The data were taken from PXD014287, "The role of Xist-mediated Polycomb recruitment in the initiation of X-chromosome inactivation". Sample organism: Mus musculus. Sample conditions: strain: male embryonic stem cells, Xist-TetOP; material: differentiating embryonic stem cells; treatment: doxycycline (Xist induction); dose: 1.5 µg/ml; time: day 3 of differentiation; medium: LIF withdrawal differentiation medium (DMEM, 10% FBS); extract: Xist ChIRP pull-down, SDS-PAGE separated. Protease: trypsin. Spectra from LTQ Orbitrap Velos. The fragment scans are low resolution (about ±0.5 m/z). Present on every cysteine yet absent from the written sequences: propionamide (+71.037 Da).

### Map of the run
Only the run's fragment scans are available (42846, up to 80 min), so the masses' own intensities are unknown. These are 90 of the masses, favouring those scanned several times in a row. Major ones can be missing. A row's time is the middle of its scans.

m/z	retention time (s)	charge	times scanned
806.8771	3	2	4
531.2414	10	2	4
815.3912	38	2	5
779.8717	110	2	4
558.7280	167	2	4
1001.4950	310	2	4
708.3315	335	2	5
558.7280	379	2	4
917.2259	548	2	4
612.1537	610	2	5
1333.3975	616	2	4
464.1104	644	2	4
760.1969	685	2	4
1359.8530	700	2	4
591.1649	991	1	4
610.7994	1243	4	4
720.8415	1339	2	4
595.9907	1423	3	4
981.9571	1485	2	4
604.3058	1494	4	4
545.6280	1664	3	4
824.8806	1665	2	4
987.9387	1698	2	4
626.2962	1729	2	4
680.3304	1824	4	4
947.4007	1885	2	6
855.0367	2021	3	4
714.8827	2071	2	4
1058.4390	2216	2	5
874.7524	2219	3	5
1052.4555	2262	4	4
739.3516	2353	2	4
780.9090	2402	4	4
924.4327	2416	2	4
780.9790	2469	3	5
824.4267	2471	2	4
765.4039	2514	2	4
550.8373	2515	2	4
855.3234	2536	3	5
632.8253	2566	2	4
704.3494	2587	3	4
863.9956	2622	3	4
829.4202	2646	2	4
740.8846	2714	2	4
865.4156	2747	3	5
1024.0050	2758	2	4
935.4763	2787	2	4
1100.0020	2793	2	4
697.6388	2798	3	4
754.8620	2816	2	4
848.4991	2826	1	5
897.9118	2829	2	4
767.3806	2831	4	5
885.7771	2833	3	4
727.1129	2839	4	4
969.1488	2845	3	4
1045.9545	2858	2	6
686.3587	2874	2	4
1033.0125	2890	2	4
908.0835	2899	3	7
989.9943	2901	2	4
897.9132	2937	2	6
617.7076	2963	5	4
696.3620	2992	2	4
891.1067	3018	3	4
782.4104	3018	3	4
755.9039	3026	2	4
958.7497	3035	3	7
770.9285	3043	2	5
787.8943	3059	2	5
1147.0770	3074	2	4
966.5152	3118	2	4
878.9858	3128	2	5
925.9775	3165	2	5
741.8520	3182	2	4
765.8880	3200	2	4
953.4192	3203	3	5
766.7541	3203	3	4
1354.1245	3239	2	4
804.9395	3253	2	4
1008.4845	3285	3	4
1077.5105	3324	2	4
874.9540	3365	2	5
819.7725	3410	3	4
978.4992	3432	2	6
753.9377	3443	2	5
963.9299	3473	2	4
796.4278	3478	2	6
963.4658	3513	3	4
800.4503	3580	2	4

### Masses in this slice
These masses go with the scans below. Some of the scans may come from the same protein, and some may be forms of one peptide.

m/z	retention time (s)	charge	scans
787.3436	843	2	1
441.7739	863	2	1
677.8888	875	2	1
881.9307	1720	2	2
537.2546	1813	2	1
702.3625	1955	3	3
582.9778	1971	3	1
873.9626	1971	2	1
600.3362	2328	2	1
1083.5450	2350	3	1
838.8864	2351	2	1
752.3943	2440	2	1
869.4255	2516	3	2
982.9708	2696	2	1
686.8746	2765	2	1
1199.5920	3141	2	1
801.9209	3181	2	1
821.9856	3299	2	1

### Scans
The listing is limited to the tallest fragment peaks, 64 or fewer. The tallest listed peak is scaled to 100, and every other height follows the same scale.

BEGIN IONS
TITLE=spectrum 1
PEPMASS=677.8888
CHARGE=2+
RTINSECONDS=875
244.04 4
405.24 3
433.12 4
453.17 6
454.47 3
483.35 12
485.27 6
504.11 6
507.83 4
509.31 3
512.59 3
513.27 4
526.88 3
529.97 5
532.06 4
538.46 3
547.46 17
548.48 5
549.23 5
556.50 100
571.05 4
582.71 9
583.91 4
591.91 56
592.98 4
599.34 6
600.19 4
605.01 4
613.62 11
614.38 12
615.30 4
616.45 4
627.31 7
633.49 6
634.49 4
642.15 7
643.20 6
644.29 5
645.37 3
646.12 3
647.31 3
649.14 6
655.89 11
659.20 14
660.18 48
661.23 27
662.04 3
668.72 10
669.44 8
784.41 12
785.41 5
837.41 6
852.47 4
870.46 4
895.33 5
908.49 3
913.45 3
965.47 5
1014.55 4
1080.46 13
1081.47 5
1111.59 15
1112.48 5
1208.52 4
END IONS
Ion assignments: 556.50 = y10++; 591.91 = y11++; 547.46 = y10-H2O++; 1111.59 = y10; 1080.46 = b11; 784.41 = y7; 668.72 = precursor-H2O++; 582.71 = y11-H2O++; 627.31 = y12++; 485.27 = y4; 599.34 = y5; 1112.48 = y10 13C; 1081.47 = b11 13C; 785.41 = y7 13C; 870.46 = b9; 1208.52 = b12; 507.83 = y9++; 244.04 = b3; 1014.55 = y9; 913.45 = y8
Best match: TAAPTEGKNPLKK - 0.99
Source protein: RNA-binding protein 15 (Rbm15, Q0VBL3)

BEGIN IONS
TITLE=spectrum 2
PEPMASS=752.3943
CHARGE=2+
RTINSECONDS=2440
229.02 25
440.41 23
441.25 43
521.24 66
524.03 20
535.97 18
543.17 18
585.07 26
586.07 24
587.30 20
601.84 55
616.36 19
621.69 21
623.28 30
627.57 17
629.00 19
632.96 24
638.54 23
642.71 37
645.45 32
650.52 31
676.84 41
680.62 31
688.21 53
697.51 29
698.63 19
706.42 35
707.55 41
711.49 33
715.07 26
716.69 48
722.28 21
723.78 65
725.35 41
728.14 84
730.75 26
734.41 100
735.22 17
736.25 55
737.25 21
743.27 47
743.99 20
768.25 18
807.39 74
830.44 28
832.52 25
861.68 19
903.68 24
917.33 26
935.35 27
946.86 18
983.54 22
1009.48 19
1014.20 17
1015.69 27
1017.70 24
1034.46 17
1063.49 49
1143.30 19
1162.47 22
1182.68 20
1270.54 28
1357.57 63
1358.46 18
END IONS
Ion assignments: 807.39 = y7; 521.24 = y4; 1357.57 = b12; 736.25 = y6; 1063.49 = y9; 743.27 = precursor-H2O++; 441.25 = b4; 697.51 = b6; 1270.54 = b11; 935.35 = y8; 229.02 = b2; 638.54 = y11++; 1162.47 = y10; 983.54 = b9; 737.25 = y6 13C; 1358.46 = b12 13C; 768.25 = b7
Best match: DLLVQQASQCLSK - 0.99
Source protein: Heterogeneous nuclear ribonucleoprotein U-like protein 2 (Hnrnpul2, Q00PI9)

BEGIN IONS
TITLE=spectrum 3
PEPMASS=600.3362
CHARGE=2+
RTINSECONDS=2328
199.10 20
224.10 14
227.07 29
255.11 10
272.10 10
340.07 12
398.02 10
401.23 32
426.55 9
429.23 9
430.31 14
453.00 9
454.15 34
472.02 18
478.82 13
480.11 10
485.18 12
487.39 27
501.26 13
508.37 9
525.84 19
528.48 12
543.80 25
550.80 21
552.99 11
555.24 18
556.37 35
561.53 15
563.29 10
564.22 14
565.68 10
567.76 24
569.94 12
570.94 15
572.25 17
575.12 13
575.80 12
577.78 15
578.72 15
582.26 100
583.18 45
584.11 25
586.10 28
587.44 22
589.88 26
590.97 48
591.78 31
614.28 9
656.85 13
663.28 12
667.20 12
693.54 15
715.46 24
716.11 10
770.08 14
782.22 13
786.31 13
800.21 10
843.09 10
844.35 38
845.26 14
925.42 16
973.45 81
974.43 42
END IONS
Ion assignments: 973.45 = y8; 590.97 = precursor-H2O++; 974.43 = y8 13C; 844.35 = y7; 454.15 = y4-H2O; 401.23 = y3; 227.07 = b2; 487.39 = y8++; 543.80 = y9++; 715.46 = y6; 199.10 = a2; 845.26 = y7 13C; 782.22 = b7-NH3; 485.18 = b4; 614.28 = b5
Best match: LLEEENALLR - 0.99
Source protein: Zinc finger CCCH domain-containing protein 10 (Zc3h10, Q8R205)

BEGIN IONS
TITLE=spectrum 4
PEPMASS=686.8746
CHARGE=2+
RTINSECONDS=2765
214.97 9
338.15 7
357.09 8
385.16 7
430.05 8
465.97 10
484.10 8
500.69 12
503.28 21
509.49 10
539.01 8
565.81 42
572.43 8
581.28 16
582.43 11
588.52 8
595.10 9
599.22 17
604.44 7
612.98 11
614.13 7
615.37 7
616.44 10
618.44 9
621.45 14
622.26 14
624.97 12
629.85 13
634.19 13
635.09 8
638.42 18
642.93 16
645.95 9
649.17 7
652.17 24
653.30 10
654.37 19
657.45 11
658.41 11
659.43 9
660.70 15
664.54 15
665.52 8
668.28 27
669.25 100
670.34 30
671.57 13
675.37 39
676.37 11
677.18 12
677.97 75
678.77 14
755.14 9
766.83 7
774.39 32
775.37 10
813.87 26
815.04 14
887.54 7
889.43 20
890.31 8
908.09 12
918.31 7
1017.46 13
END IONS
Ion assignments: 677.97 = precursor-H2O++; 565.81 = y10++; 675.37 = y6; 774.39 = y7; 503.28 = y4; 889.43 = y8; 599.22 = b5; 581.28 = b5-H2O; 622.26 = y11++; 1017.46 = y9; 676.37 = y6 13C; 775.37 = y7 13C; 618.44 = y5; 890.31 = y8 13C; 484.10 = b4
Best match: ELLQDVGDVTKR - 0.99
Source protein: Tripartite motif-containing protein 6 (Trim6, Q8BGE7)

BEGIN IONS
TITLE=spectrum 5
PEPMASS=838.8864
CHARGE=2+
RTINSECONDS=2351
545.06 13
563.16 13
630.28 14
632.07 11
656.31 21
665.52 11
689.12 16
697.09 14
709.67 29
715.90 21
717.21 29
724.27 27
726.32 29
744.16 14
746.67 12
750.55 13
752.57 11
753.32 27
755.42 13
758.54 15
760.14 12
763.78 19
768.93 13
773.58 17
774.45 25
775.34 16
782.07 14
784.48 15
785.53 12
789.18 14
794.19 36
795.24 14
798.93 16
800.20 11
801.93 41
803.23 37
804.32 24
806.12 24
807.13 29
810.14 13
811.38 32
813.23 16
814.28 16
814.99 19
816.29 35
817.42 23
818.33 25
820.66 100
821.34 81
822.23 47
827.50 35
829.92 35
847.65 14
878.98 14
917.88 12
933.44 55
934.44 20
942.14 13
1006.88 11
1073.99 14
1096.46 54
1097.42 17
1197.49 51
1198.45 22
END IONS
Ion assignments: 933.44 = y9; 1096.46 = y10; 1197.49 = y11; 829.92 = precursor-H2O++; 717.21 = y7; 818.33 = y8; 1198.45 = y11 13C; 934.44 = y9 13C; 1097.42 = y10 13C; 744.16 = b7; 630.28 = y6; 563.16 = b6-H2O
Best match: SDGGYTYDTSDLAAIK - 0.99
Source protein: Arginine--tRNA ligase, cytoplasmic (Rars1, Q9D0I9)

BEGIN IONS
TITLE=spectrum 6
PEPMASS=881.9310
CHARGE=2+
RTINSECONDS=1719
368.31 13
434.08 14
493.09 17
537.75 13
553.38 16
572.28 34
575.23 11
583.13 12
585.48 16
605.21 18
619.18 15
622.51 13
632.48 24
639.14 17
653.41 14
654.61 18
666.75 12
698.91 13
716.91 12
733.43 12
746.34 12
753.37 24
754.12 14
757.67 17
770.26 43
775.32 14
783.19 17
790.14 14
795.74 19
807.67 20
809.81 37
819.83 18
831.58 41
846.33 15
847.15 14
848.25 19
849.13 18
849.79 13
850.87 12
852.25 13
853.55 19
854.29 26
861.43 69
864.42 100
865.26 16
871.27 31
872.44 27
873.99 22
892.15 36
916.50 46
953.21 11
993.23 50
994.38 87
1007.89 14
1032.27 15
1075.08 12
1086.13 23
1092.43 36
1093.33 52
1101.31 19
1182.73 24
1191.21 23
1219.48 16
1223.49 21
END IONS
Ion assignments: 993.23 = y9; 770.26 = b7; 892.15 = y8; 1092.43 = y10; 572.28 = b5; 871.27 = b8; 1191.21 = y11
Best match: LSEEIVVTPNQDSGM[Oxidation]K - 0.90
Source protein: Zinc finger CCCH domain-containing protein 14 (Zc3h14, Q8BJ05)

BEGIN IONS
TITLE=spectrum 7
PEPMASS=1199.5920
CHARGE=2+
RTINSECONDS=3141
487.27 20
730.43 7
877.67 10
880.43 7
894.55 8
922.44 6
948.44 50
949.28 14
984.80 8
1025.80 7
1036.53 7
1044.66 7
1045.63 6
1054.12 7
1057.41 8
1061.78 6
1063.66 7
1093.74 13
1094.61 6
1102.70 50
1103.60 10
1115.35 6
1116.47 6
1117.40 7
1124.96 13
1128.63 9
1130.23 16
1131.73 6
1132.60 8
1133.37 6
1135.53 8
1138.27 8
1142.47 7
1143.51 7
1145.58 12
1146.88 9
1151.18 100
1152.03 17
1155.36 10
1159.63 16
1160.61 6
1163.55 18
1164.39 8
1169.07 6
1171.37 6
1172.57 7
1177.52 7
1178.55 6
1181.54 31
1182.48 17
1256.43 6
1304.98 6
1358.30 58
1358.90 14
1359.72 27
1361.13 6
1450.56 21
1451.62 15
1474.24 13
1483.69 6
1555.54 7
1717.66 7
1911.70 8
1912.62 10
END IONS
Ion assignments: 1151.18 = y25++; 1102.70 = y24++; 948.44 = y8; 1450.56 = b18; 487.27 = y4; 1159.63 = y10-H2O; 1451.62 = b18 13C; 949.28 = y8 13C; 1093.74 = y24-H2O++; 1912.62 = b22 13C; 877.67 = y7; 1911.70 = b22; 1717.66 = y18; 1063.66 = y9; 1177.52 = y10; 730.43 = y6; 1054.12 = y23++; 1178.55 = y10 13C
Best match: PPPSSGSAGGGGGGVVNDAFKDALQR - 0.90
Source protein: Far upstream element-binding protein 1 (Fubp1, Q91WJ8)

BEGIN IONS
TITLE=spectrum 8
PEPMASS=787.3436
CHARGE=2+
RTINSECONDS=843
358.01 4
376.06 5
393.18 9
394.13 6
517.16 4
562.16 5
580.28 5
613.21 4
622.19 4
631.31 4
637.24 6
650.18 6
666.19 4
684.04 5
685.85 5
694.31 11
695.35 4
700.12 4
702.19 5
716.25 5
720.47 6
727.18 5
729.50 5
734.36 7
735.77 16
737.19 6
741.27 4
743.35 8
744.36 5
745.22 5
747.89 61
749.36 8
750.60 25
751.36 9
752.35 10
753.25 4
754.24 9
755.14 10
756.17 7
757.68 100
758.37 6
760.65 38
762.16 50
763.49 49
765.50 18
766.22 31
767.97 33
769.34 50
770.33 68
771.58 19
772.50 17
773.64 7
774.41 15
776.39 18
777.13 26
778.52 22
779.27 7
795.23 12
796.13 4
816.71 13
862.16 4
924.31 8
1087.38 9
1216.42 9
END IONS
Ion assignments: 762.16 = b7-NH3; 778.52 = precursor-H2O++; 795.23 = y9; 694.31 = y8; 1216.42 = y12; 1087.38 = y11; 924.31 = y10; 637.24 = y7; 650.18 = b6; 562.16 = y6-H2O; 580.28 = y6; 622.19 = a6; 796.13 = y9 13C; 695.35 = y8 13C; 358.01 = b4; 862.16 = b8-H2O
Best match: GGSREYETGGGSSSSR - 0.99
Source protein: RNA-binding protein 15 (Rbm15, Q0VBL3)

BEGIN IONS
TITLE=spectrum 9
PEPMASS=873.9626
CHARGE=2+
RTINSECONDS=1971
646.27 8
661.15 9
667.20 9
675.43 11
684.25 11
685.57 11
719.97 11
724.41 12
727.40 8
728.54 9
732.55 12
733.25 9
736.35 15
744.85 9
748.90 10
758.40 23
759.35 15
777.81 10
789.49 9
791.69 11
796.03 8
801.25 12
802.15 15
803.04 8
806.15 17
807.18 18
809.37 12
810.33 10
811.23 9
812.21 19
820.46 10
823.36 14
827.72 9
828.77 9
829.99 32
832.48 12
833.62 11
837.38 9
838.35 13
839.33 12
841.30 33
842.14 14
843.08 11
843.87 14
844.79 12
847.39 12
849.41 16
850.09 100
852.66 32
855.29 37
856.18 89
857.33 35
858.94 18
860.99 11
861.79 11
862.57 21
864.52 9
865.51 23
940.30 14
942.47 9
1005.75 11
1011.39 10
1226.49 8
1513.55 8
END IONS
Against scan 2, this peptide measures about 243.14 Da heavier. Recurring here: that scan's y6 and y7. Shifted by that mass: scan 2's b4 to 684.25 (b6 here), b6 to 940.30 (b8 here), b7 to 1011.39 (b9 here), b9 to 1226.49 (b11 here), b11 to 1513.55 (b13 here).
Ion assignments: 812.21 = b7; 807.18 = y7; 736.35 = y6; 940.30 = b8; 684.25 = b6; 1011.39 = b9; 667.20 = b6-NH3; 1513.55 = b13; 1226.49 = b11
Best match: SRDLLVQQASQCLSK - 0.99
Source protein: Heterogeneous nuclear ribonucleoprotein U-like protein 2 (Hnrnpul2, Q00PI9)

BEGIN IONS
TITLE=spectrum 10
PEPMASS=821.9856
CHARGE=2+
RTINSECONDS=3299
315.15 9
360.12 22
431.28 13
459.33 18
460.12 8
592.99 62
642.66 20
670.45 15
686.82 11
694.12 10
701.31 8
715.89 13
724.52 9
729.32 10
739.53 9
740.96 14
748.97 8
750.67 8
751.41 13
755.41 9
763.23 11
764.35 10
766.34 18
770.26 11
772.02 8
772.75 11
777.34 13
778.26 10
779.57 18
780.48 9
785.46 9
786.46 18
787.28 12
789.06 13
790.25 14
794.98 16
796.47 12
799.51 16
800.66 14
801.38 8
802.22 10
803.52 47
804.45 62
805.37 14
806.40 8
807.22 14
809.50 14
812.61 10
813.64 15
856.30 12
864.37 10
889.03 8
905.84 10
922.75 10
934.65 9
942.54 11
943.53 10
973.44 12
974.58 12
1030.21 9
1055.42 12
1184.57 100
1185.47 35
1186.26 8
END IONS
Ion assignments: 1184.57 = y11; 592.99 = y11++; 1185.47 = y11 13C; 360.12 = b3; 459.33 = b4; 670.45 = y6; 431.28 = a4; 715.89 = y13++; 856.30 = b8-H2O or y8; 973.44 = b9; 748.97 = b14++
Best match: IVFVPGCSVPLTIVK - 0.99
Source protein: Arginine--tRNA ligase, cytoplasmic (Rars1, Q9D0I9)

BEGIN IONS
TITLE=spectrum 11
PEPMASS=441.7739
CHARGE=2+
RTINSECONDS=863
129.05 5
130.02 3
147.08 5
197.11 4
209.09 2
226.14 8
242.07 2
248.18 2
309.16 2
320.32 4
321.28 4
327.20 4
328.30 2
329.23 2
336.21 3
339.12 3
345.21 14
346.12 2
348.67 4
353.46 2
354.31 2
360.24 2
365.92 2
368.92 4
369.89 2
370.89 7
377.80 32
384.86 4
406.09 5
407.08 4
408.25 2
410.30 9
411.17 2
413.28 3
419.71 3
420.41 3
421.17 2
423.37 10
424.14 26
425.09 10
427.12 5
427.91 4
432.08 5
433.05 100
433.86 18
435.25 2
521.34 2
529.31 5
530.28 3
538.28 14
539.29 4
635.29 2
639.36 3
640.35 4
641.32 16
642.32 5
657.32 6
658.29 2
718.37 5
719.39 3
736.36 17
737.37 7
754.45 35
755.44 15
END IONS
Ion assignments: 433.05 = precursor-H2O++; 754.45 = y7; 377.80 = y7++; 736.36 = b7; 755.44 = y7 13C; 345.21 = y3; 538.28 = b5; 226.14 = b2; 657.32 = y6; 147.08 = y1; 529.31 = y5; 718.37 = b7-H2O; 129.05 = y1-H2O; 640.35 = y6-NH3; 539.29 = b5 13C; 327.20 = y3-H2O; 336.21 = b3-H2O; 639.36 = y6-H2O; 248.18 = y2; 521.34 = b5-NH3; 209.09 = b2-NH3; 658.29 = y6 13C; 635.29 = b6
Best match: KPQALPTK - 0.99
Source protein: Tripartite motif-containing protein 6 (Trim6, Q8BGE7)

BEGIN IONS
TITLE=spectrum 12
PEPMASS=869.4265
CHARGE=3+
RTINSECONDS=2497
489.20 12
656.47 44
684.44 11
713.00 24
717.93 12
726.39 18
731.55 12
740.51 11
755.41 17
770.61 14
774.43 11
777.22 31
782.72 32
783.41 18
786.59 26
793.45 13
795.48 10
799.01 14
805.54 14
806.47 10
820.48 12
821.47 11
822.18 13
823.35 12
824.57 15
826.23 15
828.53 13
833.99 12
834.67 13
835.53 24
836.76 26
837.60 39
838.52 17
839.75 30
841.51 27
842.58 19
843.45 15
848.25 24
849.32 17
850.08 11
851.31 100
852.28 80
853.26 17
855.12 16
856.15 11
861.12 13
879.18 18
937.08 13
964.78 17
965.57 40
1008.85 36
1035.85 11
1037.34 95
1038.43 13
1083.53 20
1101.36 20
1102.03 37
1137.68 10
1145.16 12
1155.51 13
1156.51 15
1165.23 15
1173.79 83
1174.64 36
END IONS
Ion assignments: 1037.34 = y20++; 1173.79 = y23++; 656.47 = y12++; 1102.03 = y21++; 1008.85 = y19++; 782.72 = y23+++; 786.59 = y14++; 713.00 = y13++; 879.18 = y16++; 726.39 = b14++; 1155.51 = y11; 1145.16 = y22++; 489.20 = y4; 774.43 = y7
Best match: FLGSEGSGN[Deamidated]GQFLRPQGVAVDQEGR - 0.85; or FLGSEGSGNGQ[Deamidated]FLRPQGVAVDQEGR - 0.10
Localization is not certain.
Source protein: E3 ubiquitin-protein ligase TRIM71 (Trim71, Q1PSW8)

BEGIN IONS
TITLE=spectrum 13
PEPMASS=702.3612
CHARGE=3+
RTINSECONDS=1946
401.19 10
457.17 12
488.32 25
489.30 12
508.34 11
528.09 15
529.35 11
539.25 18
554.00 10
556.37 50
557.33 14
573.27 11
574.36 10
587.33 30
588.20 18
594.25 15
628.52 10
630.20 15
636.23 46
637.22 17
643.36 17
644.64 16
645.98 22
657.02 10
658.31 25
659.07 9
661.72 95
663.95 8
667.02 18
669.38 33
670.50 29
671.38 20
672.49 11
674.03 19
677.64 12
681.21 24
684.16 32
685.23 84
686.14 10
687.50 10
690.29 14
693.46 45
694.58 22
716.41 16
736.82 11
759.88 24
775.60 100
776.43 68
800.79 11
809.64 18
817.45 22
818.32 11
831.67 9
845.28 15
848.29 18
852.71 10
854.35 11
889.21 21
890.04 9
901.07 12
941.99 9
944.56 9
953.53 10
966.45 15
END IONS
Ion assignments: 775.60 = y13++; 556.37 = b5; 669.38 = y17+++; 587.33 = y5; 488.32 = y4; 759.88 = b13++; 817.45 = y7; 889.21 = y15++; 809.64 = b14++; 716.41 = y6; 557.33 = b5 13C; 818.32 = y7 13C; 529.35 = b9++; 401.19 = y3
Best match: VTQNLPM[Oxidation]KEGCTEVSLLR - 0.99
Source protein: Heterogeneous nuclear ribonucleoprotein U-like protein 2 (Hnrnpul2, Q00PI9)

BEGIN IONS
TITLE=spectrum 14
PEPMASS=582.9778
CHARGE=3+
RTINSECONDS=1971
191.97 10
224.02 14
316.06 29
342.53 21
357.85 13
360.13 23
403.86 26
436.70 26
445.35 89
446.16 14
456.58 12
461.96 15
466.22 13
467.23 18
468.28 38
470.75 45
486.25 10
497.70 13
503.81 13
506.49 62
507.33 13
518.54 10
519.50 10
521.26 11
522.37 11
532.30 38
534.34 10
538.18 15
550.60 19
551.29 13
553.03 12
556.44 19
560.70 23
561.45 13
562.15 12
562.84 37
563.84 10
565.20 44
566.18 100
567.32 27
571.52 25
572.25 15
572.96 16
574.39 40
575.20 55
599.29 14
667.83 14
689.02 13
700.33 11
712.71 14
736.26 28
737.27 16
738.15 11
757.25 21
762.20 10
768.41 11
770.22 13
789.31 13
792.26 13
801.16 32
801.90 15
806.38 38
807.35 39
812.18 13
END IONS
Relative to scan 2, the neutral mass is about 243.14 Da heavier. Recurring here: scan 2's y4, y6 and y7.
Ion assignments: 506.49 = b9++; 470.75 = b8++; 807.35 = y7; 532.30 = y9++; 468.28 = y8++; 801.16 = b14++; 736.26 = y6; 737.27 = y6 13C; 521.26 = y4
Best match: SRDLLVQQASQCLSK - 0.95
Source protein: Heterogeneous nuclear ribonucleoprotein U-like protein 2 (Hnrnpul2, Q00PI9)

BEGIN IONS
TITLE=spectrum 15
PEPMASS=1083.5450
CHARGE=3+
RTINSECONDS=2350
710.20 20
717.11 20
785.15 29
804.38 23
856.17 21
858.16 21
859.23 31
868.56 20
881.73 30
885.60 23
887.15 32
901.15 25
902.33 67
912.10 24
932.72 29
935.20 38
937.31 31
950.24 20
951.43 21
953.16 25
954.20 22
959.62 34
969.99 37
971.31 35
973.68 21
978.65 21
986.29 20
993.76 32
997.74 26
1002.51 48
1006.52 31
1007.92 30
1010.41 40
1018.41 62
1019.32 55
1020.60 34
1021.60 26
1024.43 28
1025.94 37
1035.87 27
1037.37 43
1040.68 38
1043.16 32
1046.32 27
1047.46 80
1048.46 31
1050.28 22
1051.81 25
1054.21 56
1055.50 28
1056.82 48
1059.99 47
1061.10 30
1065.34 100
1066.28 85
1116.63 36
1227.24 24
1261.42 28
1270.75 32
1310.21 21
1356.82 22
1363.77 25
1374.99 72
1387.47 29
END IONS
Ion assignments: 1374.99 = b26++; 1018.41 = y8; 1002.51 = b20++; 1270.75 = y23++; 932.72 = y16++; 1024.43 = y18++; 1227.24 = y22++; 868.56 = y14++
Best match: LLQIAGISPHGNALGASM[Oxidation]QQQVNQQM[Oxidation]PQEK - 0.90
Source protein: ATP-dependent clpX-like chaperone, mitochondrial (Clpx, Q9JHS4)

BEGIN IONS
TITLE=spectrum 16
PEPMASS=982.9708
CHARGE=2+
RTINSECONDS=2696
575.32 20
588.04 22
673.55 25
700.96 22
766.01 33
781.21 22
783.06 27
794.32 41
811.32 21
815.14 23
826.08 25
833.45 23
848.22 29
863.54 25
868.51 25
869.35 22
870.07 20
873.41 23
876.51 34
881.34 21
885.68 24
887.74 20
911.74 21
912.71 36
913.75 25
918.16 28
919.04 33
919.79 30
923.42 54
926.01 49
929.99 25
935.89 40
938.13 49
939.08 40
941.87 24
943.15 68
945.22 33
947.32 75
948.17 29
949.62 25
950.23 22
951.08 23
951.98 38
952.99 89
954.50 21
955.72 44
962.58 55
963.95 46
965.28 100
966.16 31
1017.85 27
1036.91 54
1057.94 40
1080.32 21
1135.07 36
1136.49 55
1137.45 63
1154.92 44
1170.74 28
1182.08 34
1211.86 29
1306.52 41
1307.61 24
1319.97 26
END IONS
Ion assignments: 1136.49 = y11; 923.42 = y8; 1306.52 = y13; 1307.61 = y13 13C; 588.04 = b7; 811.32 = b10-H2O; 954.50 = y20++
Best match: GTGGVDTAAVGGVFDVSNADR - 0.35
Source protein: Creatine kinase B-type (Ckb, Q04447), if the peptide is right

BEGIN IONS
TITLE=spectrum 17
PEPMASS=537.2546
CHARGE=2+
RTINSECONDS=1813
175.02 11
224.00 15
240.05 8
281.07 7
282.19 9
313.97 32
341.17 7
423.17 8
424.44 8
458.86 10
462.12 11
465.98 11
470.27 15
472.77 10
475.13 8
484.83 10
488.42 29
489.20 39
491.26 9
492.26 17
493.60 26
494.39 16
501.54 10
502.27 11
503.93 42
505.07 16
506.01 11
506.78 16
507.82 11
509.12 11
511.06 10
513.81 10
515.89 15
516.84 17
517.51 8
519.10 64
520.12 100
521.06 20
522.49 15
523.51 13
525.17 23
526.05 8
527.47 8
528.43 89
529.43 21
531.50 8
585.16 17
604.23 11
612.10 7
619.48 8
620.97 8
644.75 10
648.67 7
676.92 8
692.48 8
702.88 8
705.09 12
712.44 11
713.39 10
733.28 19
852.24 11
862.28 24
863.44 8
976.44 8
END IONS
Ion assignments: 528.43 = precursor-H2O++; 489.20 = y3; 862.28 = y6; 733.28 = y5; 585.16 = b5; 175.02 = y1; 604.23 = y4; 863.44 = y6 13C; 976.44 = y7; 341.17 = b3
Best match: PNEEDWKR - 0.99
Source protein: Heterogeneous nuclear ribonucleoprotein U-like protein 2 (Hnrnpul2, Q00PI9)

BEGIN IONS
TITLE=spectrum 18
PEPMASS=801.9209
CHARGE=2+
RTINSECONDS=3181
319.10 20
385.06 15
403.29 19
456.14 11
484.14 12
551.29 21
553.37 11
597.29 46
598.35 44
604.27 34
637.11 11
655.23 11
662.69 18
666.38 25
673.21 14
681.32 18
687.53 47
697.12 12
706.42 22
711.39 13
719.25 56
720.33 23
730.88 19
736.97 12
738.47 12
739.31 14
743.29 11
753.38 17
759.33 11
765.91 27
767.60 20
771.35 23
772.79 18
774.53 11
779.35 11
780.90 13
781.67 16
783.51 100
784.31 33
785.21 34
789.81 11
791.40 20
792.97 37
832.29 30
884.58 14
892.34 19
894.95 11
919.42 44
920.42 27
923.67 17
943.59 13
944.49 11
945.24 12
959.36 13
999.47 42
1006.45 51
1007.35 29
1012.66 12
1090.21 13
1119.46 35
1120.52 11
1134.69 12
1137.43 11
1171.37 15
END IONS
Ion assignments: 719.25 = y7; 1006.45 = y10; 597.29 = b6; 919.42 = y9; 999.47 = b10; 792.97 = precursor-H2O++; 1119.46 = y11; 604.27 = y6; 832.29 = y8; 1007.35 = y10 13C; 920.42 = y9 13C; 666.38 = b7-H2O; 720.33 = y7 13C; 771.35 = b8; 319.10 = y3; 753.38 = b8-H2O; 884.58 = b9; 484.14 = b5; 1120.52 = y11 13C; 456.14 = a5
Best match: LAVEALSSLDGDLSGR - 0.99
Source protein: Creatine kinase B-type (Ckb, Q04447)

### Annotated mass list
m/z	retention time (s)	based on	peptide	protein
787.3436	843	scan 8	GGSREYETGGGSSSSR	Rbm15
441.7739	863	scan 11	KPQALPTK	Trim6
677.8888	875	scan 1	TAAPTEGKNPLKK	Rbm15
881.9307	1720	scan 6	LSEEIVVTPNQDSGM[Oxidation]K	Zc3h14
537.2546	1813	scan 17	PNEEDWKR	Hnrnpul2
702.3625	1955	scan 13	VTQNLPM[Oxidation]KEGCTEVSLLR	Hnrnpul2
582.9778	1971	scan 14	SRDLLVQQASQCLSK	Hnrnpul2
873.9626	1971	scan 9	SRDLLVQQASQCLSK	Hnrnpul2
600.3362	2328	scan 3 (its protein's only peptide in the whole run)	LLEEENALLR	Zc3h10 (rests on one peptide)
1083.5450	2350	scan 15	LLQIAGISPHGNALGASM[Oxidation]QQQVNQQM[Oxidation]PQEK	Clpx
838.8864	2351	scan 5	SDGGYTYDTSDLAAIK	Rars1
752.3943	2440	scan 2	DLLVQQASQCLSK	Hnrnpul2
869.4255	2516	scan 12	FLGSEGSGN[Deamidated]GQFLRPQGVAVDQEGR (site uncertain)	Trim71
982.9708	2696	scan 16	GTGGVDTAAVGGVFDVSNADR (only a guess)	Ckb, if the peptide is right
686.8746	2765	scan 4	ELLQDVGDVTKR	Trim6
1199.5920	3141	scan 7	PPPSSGSAGGGGGGVVNDAFKDALQR	Fubp1
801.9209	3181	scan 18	LAVEALSSLDGDLSGR	Ckb
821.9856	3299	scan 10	IVFVPGCSVPLTIVK	Rars1

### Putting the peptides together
- Scans 1 and 8: 2 peptides of RNA-binding protein 15 (Rbm15, Q0VBL3). These scans cover residues 106-121 and 734-746 of its 962 residues.
- Scans 2, 9, 13, 14 and 17: 4 peptides of Heterogeneous nuclear ribonucleoprotein U-like protein 2 (Hnrnpul2, Q00PI9). These scans cover residues 296-313, 505-519 and 562-569 of its 745 residues.
- Scans 4 and 11: 2 peptides of Tripartite motif-containing protein 6 (Trim6, Q8BGE7). These scans cover residues 247-258 and 266-273 of its 488 residues.
- Scans 5 and 10: 2 peptides of Arginine--tRNA ligase, cytoplasmic (Rars1, Q9D0I9). These scans cover residues 363-393 of its 660 residues.